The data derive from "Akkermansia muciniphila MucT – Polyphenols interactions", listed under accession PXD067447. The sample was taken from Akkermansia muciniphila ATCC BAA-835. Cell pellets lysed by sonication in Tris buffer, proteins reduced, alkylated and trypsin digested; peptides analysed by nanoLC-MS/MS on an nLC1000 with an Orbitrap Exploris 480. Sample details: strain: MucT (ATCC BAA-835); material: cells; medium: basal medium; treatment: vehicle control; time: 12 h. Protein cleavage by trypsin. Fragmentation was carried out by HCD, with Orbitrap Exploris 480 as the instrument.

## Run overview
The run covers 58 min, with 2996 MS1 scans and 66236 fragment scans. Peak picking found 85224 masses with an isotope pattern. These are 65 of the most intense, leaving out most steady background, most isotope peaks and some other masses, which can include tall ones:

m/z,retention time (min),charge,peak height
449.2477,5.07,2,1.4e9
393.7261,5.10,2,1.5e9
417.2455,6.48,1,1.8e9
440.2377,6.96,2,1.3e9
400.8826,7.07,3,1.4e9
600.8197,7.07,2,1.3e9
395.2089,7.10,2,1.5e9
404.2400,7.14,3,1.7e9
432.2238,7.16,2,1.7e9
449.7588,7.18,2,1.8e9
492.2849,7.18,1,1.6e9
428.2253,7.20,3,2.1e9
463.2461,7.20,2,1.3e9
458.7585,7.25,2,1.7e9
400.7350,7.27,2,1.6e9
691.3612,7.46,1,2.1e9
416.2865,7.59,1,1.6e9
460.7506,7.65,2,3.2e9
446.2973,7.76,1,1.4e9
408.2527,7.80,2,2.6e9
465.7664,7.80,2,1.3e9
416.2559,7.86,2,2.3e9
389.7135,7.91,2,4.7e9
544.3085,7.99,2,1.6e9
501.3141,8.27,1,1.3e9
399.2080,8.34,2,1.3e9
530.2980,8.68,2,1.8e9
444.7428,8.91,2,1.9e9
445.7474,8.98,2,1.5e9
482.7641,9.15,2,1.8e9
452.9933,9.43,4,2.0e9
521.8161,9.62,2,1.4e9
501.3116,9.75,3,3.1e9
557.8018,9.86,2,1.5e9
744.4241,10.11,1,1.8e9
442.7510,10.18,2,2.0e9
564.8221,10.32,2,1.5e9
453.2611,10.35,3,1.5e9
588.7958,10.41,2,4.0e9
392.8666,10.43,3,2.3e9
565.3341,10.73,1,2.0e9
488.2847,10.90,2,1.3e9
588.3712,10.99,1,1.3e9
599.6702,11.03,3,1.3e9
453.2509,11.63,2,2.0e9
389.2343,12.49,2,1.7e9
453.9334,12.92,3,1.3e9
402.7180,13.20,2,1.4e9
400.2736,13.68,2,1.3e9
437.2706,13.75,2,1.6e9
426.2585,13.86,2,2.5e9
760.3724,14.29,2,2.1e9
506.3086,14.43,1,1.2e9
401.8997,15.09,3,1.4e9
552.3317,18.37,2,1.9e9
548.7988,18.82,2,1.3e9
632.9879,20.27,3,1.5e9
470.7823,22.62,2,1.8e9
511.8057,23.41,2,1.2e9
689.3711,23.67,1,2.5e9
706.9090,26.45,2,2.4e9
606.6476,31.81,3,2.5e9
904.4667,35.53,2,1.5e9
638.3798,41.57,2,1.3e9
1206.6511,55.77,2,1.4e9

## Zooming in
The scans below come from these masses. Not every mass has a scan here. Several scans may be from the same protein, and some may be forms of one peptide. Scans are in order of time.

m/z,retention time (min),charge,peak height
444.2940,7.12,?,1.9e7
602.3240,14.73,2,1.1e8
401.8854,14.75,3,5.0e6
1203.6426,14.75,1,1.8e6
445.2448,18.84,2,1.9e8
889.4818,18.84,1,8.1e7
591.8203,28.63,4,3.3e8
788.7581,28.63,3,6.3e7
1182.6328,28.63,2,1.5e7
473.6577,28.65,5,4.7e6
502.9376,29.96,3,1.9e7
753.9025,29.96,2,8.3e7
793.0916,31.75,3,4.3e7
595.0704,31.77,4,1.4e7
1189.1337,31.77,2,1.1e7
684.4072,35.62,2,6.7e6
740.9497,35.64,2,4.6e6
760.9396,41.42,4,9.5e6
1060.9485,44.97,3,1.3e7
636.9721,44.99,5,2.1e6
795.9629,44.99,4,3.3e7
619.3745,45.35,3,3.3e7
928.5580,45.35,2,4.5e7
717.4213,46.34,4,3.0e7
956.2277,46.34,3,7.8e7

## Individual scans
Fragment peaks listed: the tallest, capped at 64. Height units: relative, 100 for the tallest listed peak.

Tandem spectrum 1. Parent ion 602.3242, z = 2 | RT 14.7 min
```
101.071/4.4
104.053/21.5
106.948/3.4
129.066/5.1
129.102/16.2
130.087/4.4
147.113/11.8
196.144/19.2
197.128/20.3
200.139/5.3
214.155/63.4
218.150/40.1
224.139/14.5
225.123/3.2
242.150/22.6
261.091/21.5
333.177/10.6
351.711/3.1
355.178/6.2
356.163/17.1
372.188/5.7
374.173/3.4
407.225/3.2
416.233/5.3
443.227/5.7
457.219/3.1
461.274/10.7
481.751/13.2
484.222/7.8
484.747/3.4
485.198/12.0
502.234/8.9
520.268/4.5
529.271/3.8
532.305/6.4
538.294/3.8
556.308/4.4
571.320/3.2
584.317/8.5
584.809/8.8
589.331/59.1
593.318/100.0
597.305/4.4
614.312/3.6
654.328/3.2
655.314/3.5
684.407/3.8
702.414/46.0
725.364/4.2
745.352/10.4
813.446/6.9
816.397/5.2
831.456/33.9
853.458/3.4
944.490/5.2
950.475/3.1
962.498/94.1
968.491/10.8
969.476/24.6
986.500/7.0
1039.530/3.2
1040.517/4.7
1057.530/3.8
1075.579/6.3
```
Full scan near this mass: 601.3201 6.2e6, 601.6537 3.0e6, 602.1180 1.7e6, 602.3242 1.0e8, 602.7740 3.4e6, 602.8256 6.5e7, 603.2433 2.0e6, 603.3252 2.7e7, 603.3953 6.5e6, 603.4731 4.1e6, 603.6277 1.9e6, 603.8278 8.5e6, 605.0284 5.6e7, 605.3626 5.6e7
Rank 1: QIMELGAKDAK, confident, 99%
Peaks accounted for:
m/z 101.07: a1
m/z 104.05: imm M
m/z 129.07: GA internal
m/z 129.10: y1-H2O
m/z 130.09: y1-NH3
m/z 147.11: y1
m/z 200.14: y2-H2O
m/z 214.16: a2
m/z 218.15: y2
m/z 224.14: b2-H2O
m/z 225.12: b2-NH3
m/z 242.15: b2
m/z 261.09: ME internal
m/z 333.18: y3
m/z 351.71: y7 2+
m/z 355.18: b3-H2O
m/z 356.16: b3-NH3
m/z 372.19: GAKD internal
m/z 374.17: IME internal
m/z 407.23: y8-H2O 2+
m/z 416.23: y8 2+
m/z 461.27: y4
m/z 481.75: y9 2+
m/z 484.22: b4-H2O
m/z 484.75: b9-H2O 2+
m/z 502.23: b4
m/z 520.27: b10-H2O 2+
m/z 529.27: b10 2+
m/z 532.31: y5
m/z 538.29: y10 2+
m/z 571.32: y6-H2O
m/z 589.33: y6
m/z 593.32: precursor-H2O 2+
m/z 597.31: b5-H2O
m/z 654.33: b6-H2O
m/z 655.31: b6-NH3
m/z 684.41: y7-H2O
m/z 702.41: y7
m/z 725.36: b7-H2O
m/z 813.45: y8-H2O
m/z 831.46: y8
m/z 853.46: b8-H2O
m/z 944.49: y9-H2O
m/z 962.50: y9
m/z 968.49: b9-H2O
m/z 969.48: b9-NH3
m/z 986.50: b9
m/z 1039.53: b10-H2O
m/z 1040.52: b10-NH3
m/z 1057.53: b10
m/z 1075.58: y10

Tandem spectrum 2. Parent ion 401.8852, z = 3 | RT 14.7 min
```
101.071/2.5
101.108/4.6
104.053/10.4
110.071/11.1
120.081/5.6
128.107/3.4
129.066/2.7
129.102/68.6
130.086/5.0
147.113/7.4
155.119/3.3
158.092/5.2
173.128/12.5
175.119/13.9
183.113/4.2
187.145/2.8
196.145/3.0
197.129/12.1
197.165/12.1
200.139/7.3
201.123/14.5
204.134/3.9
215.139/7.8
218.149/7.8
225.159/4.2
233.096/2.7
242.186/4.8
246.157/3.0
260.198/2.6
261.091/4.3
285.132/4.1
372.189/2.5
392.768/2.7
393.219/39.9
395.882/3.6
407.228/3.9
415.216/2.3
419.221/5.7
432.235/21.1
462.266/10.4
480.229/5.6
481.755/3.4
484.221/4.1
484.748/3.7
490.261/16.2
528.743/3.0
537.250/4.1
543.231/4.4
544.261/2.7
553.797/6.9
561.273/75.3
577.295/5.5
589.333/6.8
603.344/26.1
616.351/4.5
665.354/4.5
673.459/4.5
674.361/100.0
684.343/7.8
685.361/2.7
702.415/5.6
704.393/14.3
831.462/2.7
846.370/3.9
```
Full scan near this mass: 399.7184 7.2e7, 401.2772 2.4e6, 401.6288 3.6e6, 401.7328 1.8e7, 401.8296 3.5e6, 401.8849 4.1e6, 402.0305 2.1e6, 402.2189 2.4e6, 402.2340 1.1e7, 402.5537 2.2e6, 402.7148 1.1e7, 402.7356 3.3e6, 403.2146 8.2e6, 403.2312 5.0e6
The same neutral mass as scan 1, at another charge and at about the same time. Shared peaks include that scan's y1, y2, y6, y7, y8 and y9 2+.
Rank 1: QIMELGAKDAK, probable, 90%
Peaks accounted for:
m/z 101.07: a1
m/z 101.11: imm K
m/z 104.05: imm M
m/z 129.10: y1-H2O
m/z 130.09: y1-NH3
m/z 147.11: y1
m/z 200.14: y2-H2O
m/z 201.12: y2-NH3
m/z 218.15: y2
m/z 395.88: precursor-H2O 3+
m/z 407.23: y8-H2O 2+
m/z 481.76: y9 2+
m/z 484.22: b4-H2O
m/z 484.75: b9-H2O 2+
m/z 589.33: y6
m/z 702.42: y7
m/z 831.46: y8

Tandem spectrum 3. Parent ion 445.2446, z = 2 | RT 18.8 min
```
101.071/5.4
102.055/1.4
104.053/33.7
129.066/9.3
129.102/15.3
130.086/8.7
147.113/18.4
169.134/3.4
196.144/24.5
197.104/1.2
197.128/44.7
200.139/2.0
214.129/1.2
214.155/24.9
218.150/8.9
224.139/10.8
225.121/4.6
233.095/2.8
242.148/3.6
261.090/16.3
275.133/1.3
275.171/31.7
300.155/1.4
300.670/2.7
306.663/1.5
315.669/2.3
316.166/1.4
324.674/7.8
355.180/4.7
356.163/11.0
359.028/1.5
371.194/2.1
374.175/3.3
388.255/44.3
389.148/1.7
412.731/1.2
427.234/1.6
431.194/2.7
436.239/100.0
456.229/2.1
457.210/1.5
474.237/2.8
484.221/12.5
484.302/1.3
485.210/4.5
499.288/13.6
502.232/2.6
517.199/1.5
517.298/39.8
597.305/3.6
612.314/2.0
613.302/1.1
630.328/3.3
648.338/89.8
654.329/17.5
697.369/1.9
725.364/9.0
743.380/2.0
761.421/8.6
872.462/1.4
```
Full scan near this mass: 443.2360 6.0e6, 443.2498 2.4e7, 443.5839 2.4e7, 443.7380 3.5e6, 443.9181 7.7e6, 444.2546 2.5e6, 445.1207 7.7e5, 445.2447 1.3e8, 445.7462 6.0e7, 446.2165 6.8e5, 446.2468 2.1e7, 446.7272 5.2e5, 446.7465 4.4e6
Against scan 2, the neutral mass is about 314.16 Da lighter. Recurring here: that scan's y1 and y2. Shifted by that mass, divided by the ion's charge: that scan's y6 to 275.17 (y3 here), y7 to 388.26 (y4 here), y8 to 517.30 (y5 here), y9 2+ to 324.67 (y6 2+ here).
Rank 1: QIMELGAK, confident, 99%
Peaks accounted for:
m/z 101.07: a1
m/z 102.06: imm E
m/z 104.05: imm M
m/z 129.07: GA internal
m/z 129.10: y1-H2O
m/z 130.09: y1-NH3
m/z 147.11: y1
m/z 200.14: y2-H2O
m/z 214.16: a2
m/z 218.15: y2
m/z 224.14: b2-H2O
m/z 225.12: b2-NH3
m/z 233.10: ME-CO internal
m/z 242.15: b2
m/z 261.09: ME internal
m/z 275.17: y3
m/z 300.16: ELG internal
m/z 315.67: y6-H2O 2+
m/z 324.67: y6 2+
m/z 355.18: b3-H2O
m/z 356.16: b3-NH3
m/z 371.19: ELGA internal
m/z 374.18: IME internal
m/z 388.26: y4
m/z 431.19: MELG internal
m/z 436.24: precursor-H2O 2+
m/z 474.24: a4
m/z 484.22: b4-H2O
m/z 485.21: b4-NH3
m/z 499.29: y5-H2O
m/z 502.23: b4
m/z 517.30: y5
m/z 597.31: b5-H2O
m/z 630.33: y6-H2O
m/z 648.34: y6
m/z 654.33: b6-H2O
m/z 725.36: b7-H2O
m/z 743.38: b7
m/z 761.42: y7

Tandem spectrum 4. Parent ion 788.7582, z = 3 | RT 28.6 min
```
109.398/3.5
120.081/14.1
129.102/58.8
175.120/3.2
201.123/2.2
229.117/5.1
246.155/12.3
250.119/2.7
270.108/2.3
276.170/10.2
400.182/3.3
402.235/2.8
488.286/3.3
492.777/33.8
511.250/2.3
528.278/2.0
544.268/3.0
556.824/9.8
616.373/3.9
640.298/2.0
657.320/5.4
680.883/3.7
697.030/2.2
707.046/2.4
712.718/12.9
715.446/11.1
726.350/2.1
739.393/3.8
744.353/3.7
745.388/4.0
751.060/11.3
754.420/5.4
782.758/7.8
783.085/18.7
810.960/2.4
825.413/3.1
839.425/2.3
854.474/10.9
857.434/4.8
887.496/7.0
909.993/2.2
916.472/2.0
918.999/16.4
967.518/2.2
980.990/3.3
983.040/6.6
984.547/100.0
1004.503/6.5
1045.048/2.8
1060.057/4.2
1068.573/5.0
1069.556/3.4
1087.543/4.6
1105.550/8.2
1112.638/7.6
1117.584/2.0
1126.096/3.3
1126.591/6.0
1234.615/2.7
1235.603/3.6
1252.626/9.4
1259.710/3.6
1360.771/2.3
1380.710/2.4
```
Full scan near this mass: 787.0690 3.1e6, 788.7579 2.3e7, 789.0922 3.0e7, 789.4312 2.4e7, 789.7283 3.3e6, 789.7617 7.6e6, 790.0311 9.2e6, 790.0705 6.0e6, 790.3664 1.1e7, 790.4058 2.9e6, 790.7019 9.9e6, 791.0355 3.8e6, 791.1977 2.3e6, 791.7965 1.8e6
Rank 1: IDGNKESLFTFKPGDVKLEAR, confident, 99%
Peaks accounted for:
m/z 120.08: imm F
m/z 175.12: y1
m/z 201.12: a2
m/z 229.12: b2
m/z 246.16: y2
m/z 270.11: PGD internal
m/z 276.17: FK internal
m/z 400.18: b4
m/z 488.29: y4
m/z 492.78: y9 2+
m/z 511.25: b5-NH3
m/z 528.28: b5
m/z 544.27: b10-H2O 2+
m/z 556.82: y10 2+
m/z 616.37: y5
m/z 640.30: b6-NH3
m/z 657.32: b6
m/z 680.88: y12 2+
m/z 712.72: y19 3+
m/z 715.45: y6
m/z 726.35: b7-H2O
m/z 739.39: b13 2+
m/z 744.35: b7
m/z 751.06: y20 3+
m/z 754.42: y13 2+
m/z 782.76: precursor-H2O 3+
m/z 783.09: precursor-NH3 3+
m/z 810.96: y14 2+
m/z 825.41: b15 2+
m/z 839.43: b8-H2O
m/z 854.47: y15 2+
m/z 857.43: b8
m/z 887.50: y8
m/z 909.99: y16-H2O 2+
m/z 919.00: y16 2+
m/z 967.52: y9-NH3
m/z 983.04: y17 2+
m/z 984.55: y9
m/z 1004.50: b9
m/z 1060.06: b19 2+
m/z 1068.57: y19 2+
m/z 1087.54: b10-H2O
m/z 1105.55: b10
m/z 1112.64: y10
m/z 1117.58: y20-NH3 2+
m/z 1126.10: y20 2+
m/z 1126.59: y20 2+ isotope
m/z 1234.62: b11-H2O
m/z 1235.60: b11-NH3
m/z 1252.63: b11
m/z 1259.71: y11
m/z 1360.77: y12
m/z 1380.71: b12

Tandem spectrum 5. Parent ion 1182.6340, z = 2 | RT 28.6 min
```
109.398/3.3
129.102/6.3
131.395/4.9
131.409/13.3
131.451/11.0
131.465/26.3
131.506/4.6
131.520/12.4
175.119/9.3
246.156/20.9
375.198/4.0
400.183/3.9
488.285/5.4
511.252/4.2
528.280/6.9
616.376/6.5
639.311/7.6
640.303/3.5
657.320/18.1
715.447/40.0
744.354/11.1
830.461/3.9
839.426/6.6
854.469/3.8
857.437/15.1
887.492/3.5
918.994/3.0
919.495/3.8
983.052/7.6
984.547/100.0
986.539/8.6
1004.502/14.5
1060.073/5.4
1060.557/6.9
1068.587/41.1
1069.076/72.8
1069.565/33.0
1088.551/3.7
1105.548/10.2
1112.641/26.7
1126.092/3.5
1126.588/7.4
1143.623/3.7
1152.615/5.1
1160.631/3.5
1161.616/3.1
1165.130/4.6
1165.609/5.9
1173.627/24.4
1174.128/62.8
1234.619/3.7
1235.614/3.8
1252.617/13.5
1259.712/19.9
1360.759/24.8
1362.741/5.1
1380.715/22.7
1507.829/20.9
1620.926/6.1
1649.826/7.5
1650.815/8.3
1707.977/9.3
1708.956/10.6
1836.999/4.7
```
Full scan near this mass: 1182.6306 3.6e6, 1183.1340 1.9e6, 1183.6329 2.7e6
The same neutral mass as scan 4, at another charge and at about the same time. Recurring here: that scan's y10, y11, y12, y15 2+, y16 2+, y17 2+, y19 2+ and y20 2+.
Rank 1: IDGNKESLFTFKPGDVKLEAR, confident, 99%
Peaks accounted for:
m/z 175.12: y1
m/z 246.16: y2
m/z 375.20: y3
m/z 400.18: b4
m/z 488.29: y4
m/z 511.25: b5-NH3
m/z 528.28: b5
m/z 616.38: y5
m/z 639.31: b6-H2O
m/z 640.30: b6-NH3
m/z 657.32: b6
m/z 715.45: y6
m/z 744.35: b7
m/z 830.46: y7
m/z 839.43: b8-H2O
m/z 854.47: y15 2+
m/z 857.44: b8
m/z 887.49: y8
m/z 918.99: y16 2+
m/z 919.50: y16 2+ isotope
m/z 983.05: y17 2+
m/z 984.55: y9
m/z 986.54: b18-H2O 2+
m/z 1004.50: b9
m/z 1060.07: b19 2+
m/z 1068.59: y19 2+
m/z 1105.55: b10
m/z 1112.64: y10
m/z 1126.09: y20 2+
m/z 1126.59: y20 2+ isotope
m/z 1173.63: precursor-H2O 2+
m/z 1174.13: precursor-NH3 2+
m/z 1234.62: b11-H2O
m/z 1235.61: b11-NH3
m/z 1252.62: b11
m/z 1259.71: y11
m/z 1360.76: y12
m/z 1380.72: b12
m/z 1507.83: y13
m/z 1620.93: y14
m/z 1649.83: b15
m/z 1837.00: y16

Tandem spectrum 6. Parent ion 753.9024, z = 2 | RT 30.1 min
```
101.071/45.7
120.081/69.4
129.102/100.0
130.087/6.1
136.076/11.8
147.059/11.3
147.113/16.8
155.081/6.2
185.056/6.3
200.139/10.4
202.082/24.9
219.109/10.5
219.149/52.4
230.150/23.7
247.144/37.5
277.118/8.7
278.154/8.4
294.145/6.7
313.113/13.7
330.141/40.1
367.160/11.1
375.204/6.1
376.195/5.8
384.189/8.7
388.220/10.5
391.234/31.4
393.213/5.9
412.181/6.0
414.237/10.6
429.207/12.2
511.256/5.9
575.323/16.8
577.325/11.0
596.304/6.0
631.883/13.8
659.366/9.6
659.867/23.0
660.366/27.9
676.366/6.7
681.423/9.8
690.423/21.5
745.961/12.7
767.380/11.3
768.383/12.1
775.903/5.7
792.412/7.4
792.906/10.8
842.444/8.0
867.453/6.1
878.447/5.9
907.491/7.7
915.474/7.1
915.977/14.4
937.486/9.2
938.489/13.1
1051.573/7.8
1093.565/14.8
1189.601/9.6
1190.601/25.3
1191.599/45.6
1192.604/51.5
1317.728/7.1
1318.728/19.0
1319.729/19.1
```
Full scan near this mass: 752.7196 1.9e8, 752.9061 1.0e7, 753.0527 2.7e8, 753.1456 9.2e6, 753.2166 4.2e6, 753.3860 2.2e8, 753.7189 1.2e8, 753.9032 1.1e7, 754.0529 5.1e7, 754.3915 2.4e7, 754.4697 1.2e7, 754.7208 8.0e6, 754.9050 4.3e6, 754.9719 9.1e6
Rank 1: DAKVDAAAGAFVPFK, probable, 90%
Peaks accounted for:
m/z 120.08: imm F
m/z 129.10: y1-H2O
m/z 130.09: y1-NH3
m/z 147.11: y1
m/z 391.23: y3
m/z 414.24: b4
m/z 511.26: b5-H2O
m/z 1093.57: y11
Looks chimeric with: SNQVFVYTKPGMDITPTVMK, 3+, precursor 752.72. Ions: b2 202.08, y2 278.15, b3 330.14, b4 429.21, y5 575.32, y6 676.37, y11 1189.60

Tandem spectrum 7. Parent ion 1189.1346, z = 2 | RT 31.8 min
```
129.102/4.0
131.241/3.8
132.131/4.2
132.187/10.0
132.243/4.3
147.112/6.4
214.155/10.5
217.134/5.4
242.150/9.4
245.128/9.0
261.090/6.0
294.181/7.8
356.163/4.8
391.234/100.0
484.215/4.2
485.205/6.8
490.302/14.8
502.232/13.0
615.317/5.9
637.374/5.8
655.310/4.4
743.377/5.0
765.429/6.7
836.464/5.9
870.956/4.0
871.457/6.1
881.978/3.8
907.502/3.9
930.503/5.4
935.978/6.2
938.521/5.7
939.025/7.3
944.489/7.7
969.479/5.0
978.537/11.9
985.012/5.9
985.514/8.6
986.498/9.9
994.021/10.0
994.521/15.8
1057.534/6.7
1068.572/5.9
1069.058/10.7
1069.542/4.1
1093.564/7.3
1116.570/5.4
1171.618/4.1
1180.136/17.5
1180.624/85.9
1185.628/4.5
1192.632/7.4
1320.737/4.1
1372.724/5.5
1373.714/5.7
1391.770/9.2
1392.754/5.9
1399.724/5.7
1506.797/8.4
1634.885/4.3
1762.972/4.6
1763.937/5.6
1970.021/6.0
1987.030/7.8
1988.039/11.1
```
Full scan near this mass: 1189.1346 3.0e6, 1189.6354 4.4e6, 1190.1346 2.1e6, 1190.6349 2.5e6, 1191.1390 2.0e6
Against scan 6, this peptide measures about 870.46 Da heavier. The peaks in common include scan 6's y1, y3 and y11.
Rank 1: QIMELGAKDAKVDAAAGAFVPFK, confident, 99%
Peaks accounted for:
m/z 129.10: y1-H2O
m/z 147.11: y1
m/z 214.16: a2
m/z 217.13: PF-CO internal
m/z 242.15: b2
m/z 245.13: PF internal
m/z 261.09: ME internal
m/z 294.18: y2
m/z 356.16: b3-NH3
m/z 391.23: y3
m/z 485.21: b4-NH3
m/z 490.30: y4
m/z 502.23: b4
m/z 615.32: b5
m/z 637.37: y5
m/z 655.31: b6-NH3
m/z 743.38: b7
m/z 765.43: y7
m/z 836.46: y8
m/z 870.96: b18 2+
m/z 871.46: b18 2+ isotope
m/z 881.98: y18 2+
m/z 907.50: y9
m/z 935.98: b19-NH3 2+
m/z 938.52: y19 2+
m/z 939.03: y19 2+ isotope
m/z 944.49: b19 2+
m/z 969.48: b9-NH3
m/z 978.54: y10
m/z 985.01: b20-H2O 2+
m/z 985.51: b20-NH3 2+
m/z 986.50: b9
m/z 994.02: b20 2+
m/z 994.52: y20-NH3 2+
m/z 1057.53: b10
m/z 1068.57: y21 2+
m/z 1093.56: y11
m/z 1180.14: precursor-H2O 2+
m/z 1180.62: precursor-NH3 2+
m/z 1185.63: b11
m/z 1192.63: y12
m/z 1320.74: y13
m/z 1391.77: y14
m/z 1399.72: b13
m/z 1506.80: y15
m/z 1634.89: y16
m/z 1970.02: b20-NH3
m/z 1987.03: b20
m/z 1988.04: y20-NH3

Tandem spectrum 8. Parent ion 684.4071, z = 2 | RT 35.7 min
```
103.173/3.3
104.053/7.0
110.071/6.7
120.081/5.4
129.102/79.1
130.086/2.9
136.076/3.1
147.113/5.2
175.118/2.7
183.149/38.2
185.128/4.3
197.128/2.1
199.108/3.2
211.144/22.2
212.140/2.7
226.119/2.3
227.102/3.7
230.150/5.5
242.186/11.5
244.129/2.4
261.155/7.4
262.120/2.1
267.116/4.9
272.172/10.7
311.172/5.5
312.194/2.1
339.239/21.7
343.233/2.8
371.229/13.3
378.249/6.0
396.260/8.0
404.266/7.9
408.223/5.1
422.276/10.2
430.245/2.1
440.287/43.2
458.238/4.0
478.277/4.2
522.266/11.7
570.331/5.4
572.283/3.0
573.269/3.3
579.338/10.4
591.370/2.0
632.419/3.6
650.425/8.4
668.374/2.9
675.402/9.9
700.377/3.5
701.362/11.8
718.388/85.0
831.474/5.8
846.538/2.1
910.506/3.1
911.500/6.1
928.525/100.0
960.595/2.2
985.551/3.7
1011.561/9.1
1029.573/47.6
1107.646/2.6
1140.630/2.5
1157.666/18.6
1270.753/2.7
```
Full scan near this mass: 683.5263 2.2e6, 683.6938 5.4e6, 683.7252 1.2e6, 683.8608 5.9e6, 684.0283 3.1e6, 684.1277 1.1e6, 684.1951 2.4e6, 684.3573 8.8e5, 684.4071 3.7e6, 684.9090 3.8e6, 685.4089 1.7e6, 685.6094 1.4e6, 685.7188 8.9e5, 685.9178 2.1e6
Rank 1: PLKTPIPVNFNK, confident, 99%
Peaks accounted for:
m/z 120.08: imm F
m/z 129.10: y1-H2O
m/z 130.09: y1-NH3
m/z 147.11: y1
m/z 183.15: a2
m/z 197.13: PV internal
m/z 199.11: TP internal
m/z 211.14: b2
m/z 212.14: KT-H2O internal
m/z 230.15: KT internal
m/z 242.19: LK internal
m/z 244.13: y2-NH3
m/z 261.16: y2
m/z 262.12: NF internal
m/z 311.17: PVN internal
m/z 312.19: TPI internal
m/z 339.24: b3
m/z 343.23: LKT internal
m/z 408.22: y3
m/z 422.28: b4-H2O
m/z 440.29: b4
m/z 458.24: PVNF internal
m/z 522.27: y4
m/z 570.33: y10-H2O 2+
m/z 572.28: PVNFN internal
m/z 579.34: y10 2+
m/z 650.43: b6
m/z 668.37: PIPVNF internal
m/z 675.40: precursor-H2O 2+
m/z 701.36: y6-NH3
m/z 718.39: y6
m/z 831.47: y7
m/z 846.54: b8
m/z 911.50: y8-NH3
m/z 928.53: y8
m/z 960.60: b9
m/z 1011.56: y9-H2O
m/z 1029.57: y9
m/z 1107.65: b10
m/z 1140.63: y10-NH3
m/z 1157.67: y10
m/z 1270.75: y11

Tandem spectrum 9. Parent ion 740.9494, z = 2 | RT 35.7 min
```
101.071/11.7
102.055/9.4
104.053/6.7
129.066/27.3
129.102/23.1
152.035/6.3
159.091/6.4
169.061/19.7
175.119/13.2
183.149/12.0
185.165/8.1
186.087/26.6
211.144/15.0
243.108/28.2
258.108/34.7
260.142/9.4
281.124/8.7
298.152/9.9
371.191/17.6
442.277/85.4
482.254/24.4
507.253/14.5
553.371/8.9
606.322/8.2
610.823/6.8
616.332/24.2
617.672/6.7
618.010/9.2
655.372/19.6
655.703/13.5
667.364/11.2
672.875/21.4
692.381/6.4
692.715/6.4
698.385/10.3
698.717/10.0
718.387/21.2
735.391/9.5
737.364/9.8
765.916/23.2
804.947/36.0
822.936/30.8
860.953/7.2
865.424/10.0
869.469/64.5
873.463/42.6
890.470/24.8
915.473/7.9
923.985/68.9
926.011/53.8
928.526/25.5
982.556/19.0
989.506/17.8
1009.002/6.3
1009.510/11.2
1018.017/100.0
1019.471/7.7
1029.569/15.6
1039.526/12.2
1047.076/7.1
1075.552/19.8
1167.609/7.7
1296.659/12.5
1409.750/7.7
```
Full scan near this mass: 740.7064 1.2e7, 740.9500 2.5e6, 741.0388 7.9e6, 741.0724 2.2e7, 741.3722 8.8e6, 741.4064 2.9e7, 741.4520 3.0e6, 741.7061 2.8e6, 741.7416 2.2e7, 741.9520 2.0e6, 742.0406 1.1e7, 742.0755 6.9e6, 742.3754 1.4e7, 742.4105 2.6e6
Relative to scan 8, this peptide measures about 113.08 Da heavier. The two peak together, so the shorter may have broken off the longer in the ion source. The peaks in common include that scan's y6, y8 and y9. Moved by the same mass: scan 8's b4 to 553.37 (b5 here).
Rank 1: LPLKTPIPVNFNK, possible, 60%
Peaks accounted for:
m/z 129.10: y1-H2O
m/z 183.15: a2
m/z 211.14: b2
m/z 553.37: b5
m/z 718.39: y6
m/z 928.53: y8
m/z 1029.57: y9

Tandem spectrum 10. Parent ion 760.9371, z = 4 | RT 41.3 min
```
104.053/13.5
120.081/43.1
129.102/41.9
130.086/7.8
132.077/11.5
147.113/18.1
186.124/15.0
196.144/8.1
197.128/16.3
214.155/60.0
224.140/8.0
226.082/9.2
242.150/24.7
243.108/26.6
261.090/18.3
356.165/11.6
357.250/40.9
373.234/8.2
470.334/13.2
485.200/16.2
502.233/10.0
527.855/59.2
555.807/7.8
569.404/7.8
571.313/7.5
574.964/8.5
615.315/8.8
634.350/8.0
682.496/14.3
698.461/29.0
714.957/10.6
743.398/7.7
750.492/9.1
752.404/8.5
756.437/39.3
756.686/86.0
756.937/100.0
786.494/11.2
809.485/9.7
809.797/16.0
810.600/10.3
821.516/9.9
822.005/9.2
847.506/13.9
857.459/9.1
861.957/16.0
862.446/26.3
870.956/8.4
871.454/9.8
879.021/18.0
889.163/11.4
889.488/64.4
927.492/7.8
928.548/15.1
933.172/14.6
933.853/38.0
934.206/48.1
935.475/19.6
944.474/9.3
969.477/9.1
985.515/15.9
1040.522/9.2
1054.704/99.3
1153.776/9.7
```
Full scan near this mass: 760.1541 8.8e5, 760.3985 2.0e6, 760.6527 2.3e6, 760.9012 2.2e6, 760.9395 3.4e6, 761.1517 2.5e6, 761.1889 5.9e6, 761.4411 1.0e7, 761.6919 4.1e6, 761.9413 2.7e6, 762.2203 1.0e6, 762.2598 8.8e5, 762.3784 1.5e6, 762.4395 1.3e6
Relative to scan 7, this peptide measures about 663.46 Da heavier. Shared peaks include scan 7's b2, b4, b5, b18 2+, b19 2+ and y1. Shifted by that mass: that scan's y3 to 1054.70 (y9 here), y4 to 1153.78 (y10 here).
Rank 1: QIMELGAKDAKVDAAAGAFVPFKLVLPLK, confident, 99%
Peaks accounted for:
m/z 104.05: imm M
m/z 120.08: imm F
m/z 129.10: y1-H2O
m/z 130.09: y1-NH3
m/z 147.11: y1
m/z 197.13: VP internal
m/z 214.16: a2
m/z 224.14: b2-H2O
m/z 242.15: b2
m/z 261.09: ME internal
m/z 356.17: b3-NH3
m/z 357.25: y3
m/z 470.33: y4
m/z 485.20: b4-NH3
m/z 502.23: b4
m/z 527.86: y9 2+
m/z 569.40: y5
m/z 615.32: b5
m/z 634.35: b12-NH3 2+
m/z 682.50: y6
m/z 698.46: PFKLVL internal
m/z 714.96: y13 2+
m/z 756.44: precursor-H2O 4+
m/z 756.69: precursor-NH3 4+
m/z 756.94: precursor-NH3 4+ isotope
m/z 809.49: y24 3+
m/z 821.52: y16 2+
m/z 861.96: b18-H2O 2+
m/z 862.45: b18-NH3 2+
m/z 870.96: b18 2+
m/z 871.45: b8
m/z 879.02: y17 2+
m/z 928.55: y18 2+
m/z 933.85: y27 3+
m/z 935.48: b19-H2O 2+
m/z 944.47: b19 2+
m/z 969.48: b9-NH3
m/z 985.52: b20-NH3 2+
m/z 1040.52: b10-NH3
m/z 1054.70: y9
m/z 1153.78: y10

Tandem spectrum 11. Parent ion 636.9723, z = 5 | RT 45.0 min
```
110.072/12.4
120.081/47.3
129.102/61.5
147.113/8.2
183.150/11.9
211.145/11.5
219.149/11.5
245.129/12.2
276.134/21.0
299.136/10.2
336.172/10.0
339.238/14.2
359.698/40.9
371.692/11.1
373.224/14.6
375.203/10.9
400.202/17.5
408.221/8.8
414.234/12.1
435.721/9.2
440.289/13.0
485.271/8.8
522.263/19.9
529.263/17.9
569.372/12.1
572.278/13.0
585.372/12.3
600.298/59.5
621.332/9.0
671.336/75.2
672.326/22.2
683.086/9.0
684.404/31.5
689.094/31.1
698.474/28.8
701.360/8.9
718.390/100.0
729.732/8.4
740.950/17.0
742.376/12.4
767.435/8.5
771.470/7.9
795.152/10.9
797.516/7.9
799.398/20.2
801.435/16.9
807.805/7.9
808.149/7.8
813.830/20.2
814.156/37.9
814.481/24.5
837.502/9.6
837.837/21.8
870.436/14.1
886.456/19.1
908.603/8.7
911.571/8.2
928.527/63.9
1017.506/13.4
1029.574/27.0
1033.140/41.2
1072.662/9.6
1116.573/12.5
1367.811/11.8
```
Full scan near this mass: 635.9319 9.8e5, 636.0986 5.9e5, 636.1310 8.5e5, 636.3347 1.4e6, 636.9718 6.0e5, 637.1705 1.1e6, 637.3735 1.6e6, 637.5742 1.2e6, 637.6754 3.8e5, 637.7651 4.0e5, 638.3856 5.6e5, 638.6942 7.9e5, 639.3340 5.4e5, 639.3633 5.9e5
Compared with scan 8, this peptide measures about 1813.03 Da heavier. Recurring here: that scan's y1, y3, y4, y6, y8 and y9.
Rank 1: DAKVDAAAGAFVPFKLVLPLKTPIPVNFNK, confident, 99%
Peaks accounted for:
m/z 120.08: imm F
m/z 129.10: y1-H2O
m/z 147.11: y1
m/z 183.15: LP-CO internal
m/z 211.15: LP internal
m/z 245.13: PF internal
m/z 276.13: GAF internal
m/z 336.17: b7 2+
m/z 339.24: PLK internal
m/z 359.70: y6 2+
m/z 371.69: b8 2+
m/z 373.22: PFK internal
m/z 375.20: GAFV internal
m/z 400.20: b9 2+
m/z 408.22: y3
m/z 414.23: b4
m/z 435.72: b10 2+
m/z 440.29: PLKT internal
m/z 522.26: y4
m/z 529.26: b5
m/z 600.30: b6
m/z 621.33: y5
m/z 671.34: b7
m/z 684.40: y12 2+
m/z 689.09: y18 3+
m/z 701.36: y6-NH3
m/z 718.39: y6
m/z 740.95: y13 2+
m/z 742.38: b8
m/z 799.40: b9
m/z 801.44: b16 2+
m/z 813.83: y22 3+
m/z 837.50: y23 3+
m/z 837.84: y23 3+ isotope
m/z 870.44: b10
m/z 928.53: y8
m/z 1017.51: b11
m/z 1029.57: y9
m/z 1033.14: y18 2+
m/z 1116.57: b12
m/z 1367.81: y12

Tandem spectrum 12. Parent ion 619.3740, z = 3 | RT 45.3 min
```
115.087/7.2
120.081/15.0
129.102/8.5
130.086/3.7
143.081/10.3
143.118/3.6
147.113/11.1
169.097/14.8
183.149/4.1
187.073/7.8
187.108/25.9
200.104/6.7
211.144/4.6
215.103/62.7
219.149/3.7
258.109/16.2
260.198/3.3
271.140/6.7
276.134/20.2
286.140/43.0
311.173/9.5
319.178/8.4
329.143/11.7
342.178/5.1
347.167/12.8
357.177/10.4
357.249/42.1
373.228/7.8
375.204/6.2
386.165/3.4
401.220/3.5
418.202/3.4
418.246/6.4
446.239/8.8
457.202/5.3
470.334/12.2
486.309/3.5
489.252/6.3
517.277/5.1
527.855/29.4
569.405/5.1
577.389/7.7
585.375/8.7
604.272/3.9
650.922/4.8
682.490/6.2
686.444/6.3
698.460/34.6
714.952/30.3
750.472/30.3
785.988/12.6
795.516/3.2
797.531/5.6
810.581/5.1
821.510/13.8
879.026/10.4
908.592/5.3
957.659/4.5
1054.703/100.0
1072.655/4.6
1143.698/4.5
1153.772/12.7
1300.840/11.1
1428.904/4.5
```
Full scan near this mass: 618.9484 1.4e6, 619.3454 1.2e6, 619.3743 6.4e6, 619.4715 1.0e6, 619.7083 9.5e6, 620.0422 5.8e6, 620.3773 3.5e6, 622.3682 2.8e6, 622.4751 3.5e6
Relative to scan 10, this peptide measures about 1184.62 Da lighter. Shared peaks include scan 10's y5, y6, y9, y9 2+, y10, y13 2+, y16 2+ and y17 2+.
Rank 1: VDAAAGAFVPFKLVLPLK, confident, 99%
Peaks accounted for:
m/z 115.09: AA-CO internal
m/z 120.08: imm F
m/z 129.10: y1-H2O
m/z 130.09: y1-NH3
m/z 143.08: AA internal
m/z 147.11: y1
m/z 183.15: LP-CO internal
m/z 187.07: DA internal
m/z 187.11: a2
m/z 200.10: AAG internal
m/z 211.14: LP internal
m/z 215.10: b2
m/z 258.11: DAA internal
m/z 260.20: y2
m/z 271.14: AAAG internal
m/z 276.13: GAF internal
m/z 286.14: b3
m/z 357.18: b4
m/z 357.25: y3
m/z 375.20: GAFV internal
m/z 470.33: y4
m/z 486.31: PFKL internal
m/z 527.86: y9 2+
m/z 569.41: y5
m/z 577.39: y10 2+
m/z 585.38: PFKLV internal
m/z 650.92: y11 2+
m/z 682.49: y6
m/z 686.44: y12 2+
m/z 698.46: PFKLVL internal
m/z 714.95: y13 2+
m/z 750.47: y14 2+
m/z 785.99: y15 2+
m/z 810.58: y7
m/z 821.51: y16 2+
m/z 879.03: y17 2+
m/z 957.66: y8
m/z 1054.70: y9
m/z 1153.77: y10
m/z 1300.84: y11
m/z 1428.90: y13

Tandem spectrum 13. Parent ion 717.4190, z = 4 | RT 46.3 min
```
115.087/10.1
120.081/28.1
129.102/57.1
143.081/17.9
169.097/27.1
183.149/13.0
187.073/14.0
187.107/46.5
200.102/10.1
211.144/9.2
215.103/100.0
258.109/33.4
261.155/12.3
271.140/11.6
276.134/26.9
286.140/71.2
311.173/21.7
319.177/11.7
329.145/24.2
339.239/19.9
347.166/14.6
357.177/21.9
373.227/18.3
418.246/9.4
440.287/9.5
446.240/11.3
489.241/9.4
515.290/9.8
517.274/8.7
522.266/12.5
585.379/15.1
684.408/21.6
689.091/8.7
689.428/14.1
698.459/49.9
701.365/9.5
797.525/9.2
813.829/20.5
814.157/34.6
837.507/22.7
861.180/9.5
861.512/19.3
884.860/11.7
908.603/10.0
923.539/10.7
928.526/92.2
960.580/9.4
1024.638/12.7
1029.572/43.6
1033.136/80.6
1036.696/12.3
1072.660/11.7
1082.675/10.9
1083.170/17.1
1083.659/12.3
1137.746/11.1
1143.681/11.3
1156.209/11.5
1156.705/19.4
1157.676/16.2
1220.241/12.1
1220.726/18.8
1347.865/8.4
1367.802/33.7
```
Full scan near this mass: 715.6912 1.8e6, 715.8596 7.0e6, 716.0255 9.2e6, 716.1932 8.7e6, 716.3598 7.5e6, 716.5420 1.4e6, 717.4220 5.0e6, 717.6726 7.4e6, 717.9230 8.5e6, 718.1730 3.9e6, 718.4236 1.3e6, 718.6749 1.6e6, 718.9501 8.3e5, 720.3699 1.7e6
Relative to scan 11, this peptide measures about 314.18 Da lighter. Shared peaks include that scan's y8, y9, y12, y12 2+, y18 2+, y18 3+, y22 3+ and y23 3+.
Rank 1: VDAAAGAFVPFKLVLPLKTPIPVNFNK, confident, 99%
Peaks accounted for:
m/z 115.09: AA-CO internal
m/z 120.08: imm F
m/z 129.10: y1-H2O
m/z 143.08: AA internal
m/z 183.15: LP-CO internal
m/z 187.07: DA internal
m/z 187.11: a2
m/z 200.10: AAG internal
m/z 211.14: LP internal
m/z 215.10: b2
m/z 258.11: DAA internal
m/z 261.16: y2
m/z 271.14: AAAG internal
m/z 276.13: GAF internal
m/z 286.14: b3
m/z 311.17: y5 2+
m/z 329.15: DAAA internal
m/z 339.24: PLK internal
m/z 357.18: b4
m/z 440.29: PLKT internal
m/z 515.29: y9 2+
m/z 522.27: y4
m/z 585.38: PFKLV internal
m/z 684.41: y12 2+
m/z 689.09: y18 3+
m/z 689.43: y18 3+ isotope
m/z 698.46: PFKLVL internal
m/z 701.37: y6-NH3
m/z 813.83: y22 3+
m/z 814.16: y22 3+ isotope
m/z 837.51: y23 3+
m/z 861.18: y24 3+
m/z 861.51: y24 3+ isotope
m/z 884.86: y25 3+
m/z 928.53: y8
m/z 1029.57: y9
m/z 1033.14: y18 2+
m/z 1082.68: y19 2+
m/z 1083.17: y19 2+ isotope
m/z 1156.21: y20 2+
m/z 1156.71: y20 2+ isotope
m/z 1157.68: y10
m/z 1220.24: y22 2+
m/z 1367.80: y12

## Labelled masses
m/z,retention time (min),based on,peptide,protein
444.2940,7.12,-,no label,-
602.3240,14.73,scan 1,QIMELGAKDAK,Cell division protein FtsA (B2UR42)
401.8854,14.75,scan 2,QIMELGAKDAK,Cell division protein FtsA (B2UR42)
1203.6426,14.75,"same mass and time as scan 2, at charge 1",QIMELGAKDAK,Cell division protein FtsA (B2UR42)
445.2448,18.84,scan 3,QIMELGAK,Cell division protein FtsA (B2UR42)
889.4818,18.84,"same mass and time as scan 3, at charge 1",QIMELGAK,Cell division protein FtsA (B2UR42)
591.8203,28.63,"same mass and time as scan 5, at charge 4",IDGNKESLFTFKPGDVKLEAR,Cell division protein FtsA (B2UR42)
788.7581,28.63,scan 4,IDGNKESLFTFKPGDVKLEAR,Cell division protein FtsA (B2UR42)
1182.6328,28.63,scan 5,IDGNKESLFTFKPGDVKLEAR,Cell division protein FtsA (B2UR42)
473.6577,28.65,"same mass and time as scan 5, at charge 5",IDGNKESLFTFKPGDVKLEAR,Cell division protein FtsA (B2UR42)
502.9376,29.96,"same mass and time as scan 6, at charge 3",DAKVDAAAGAFVPFK,Cell division protein FtsA (B2UR42)
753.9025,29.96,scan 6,DAKVDAAAGAFVPFK,Cell division protein FtsA (B2UR42)
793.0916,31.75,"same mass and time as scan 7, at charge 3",QIMELGAKDAKVDAAAGAFVPFK,Cell division protein FtsA (B2UR42)
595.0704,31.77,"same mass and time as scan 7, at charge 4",QIMELGAKDAKVDAAAGAFVPFK,Cell division protein FtsA (B2UR42)
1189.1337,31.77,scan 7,QIMELGAKDAKVDAAAGAFVPFK,Cell division protein FtsA (B2UR42)
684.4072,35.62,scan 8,PLKTPIPVNFNK,Cell division protein FtsA (B2UR42)
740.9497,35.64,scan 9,LPLKTPIPVNFNK (uncertain),"Cell division protein FtsA (B2UR42), if the peptide is right"
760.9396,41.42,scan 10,QIMELGAKDAKVDAAAGAFVPFKLVLPLK,Cell division protein FtsA (B2UR42)
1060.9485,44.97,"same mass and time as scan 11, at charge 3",DAKVDAAAGAFVPFKLVLPLKTPIPVNFNK,Cell division protein FtsA (B2UR42)
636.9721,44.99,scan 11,DAKVDAAAGAFVPFKLVLPLKTPIPVNFNK,Cell division protein FtsA (B2UR42)
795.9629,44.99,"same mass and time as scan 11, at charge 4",DAKVDAAAGAFVPFKLVLPLKTPIPVNFNK,Cell division protein FtsA (B2UR42)
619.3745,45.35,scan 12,VDAAAGAFVPFKLVLPLK,Cell division protein FtsA (B2UR42)
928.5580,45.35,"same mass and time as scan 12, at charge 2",VDAAAGAFVPFKLVLPLK,Cell division protein FtsA (B2UR42)
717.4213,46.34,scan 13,VDAAAGAFVPFKLVLPLKTPIPVNFNK,Cell division protein FtsA (B2UR42)
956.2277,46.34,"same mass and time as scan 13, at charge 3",VDAAAGAFVPFKLVLPLKTPIPVNFNK,Cell division protein FtsA (B2UR42)

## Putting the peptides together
- Scans 1, 2, 3, 4, 5, 6, 7, 8, 10, 11, 12 and 13: 10 peptides of Cell division protein FtsA (Amuc_1101, B2UR42). These scans cover residues 536-594 of its 594 residues. Scan 9 may belong here too.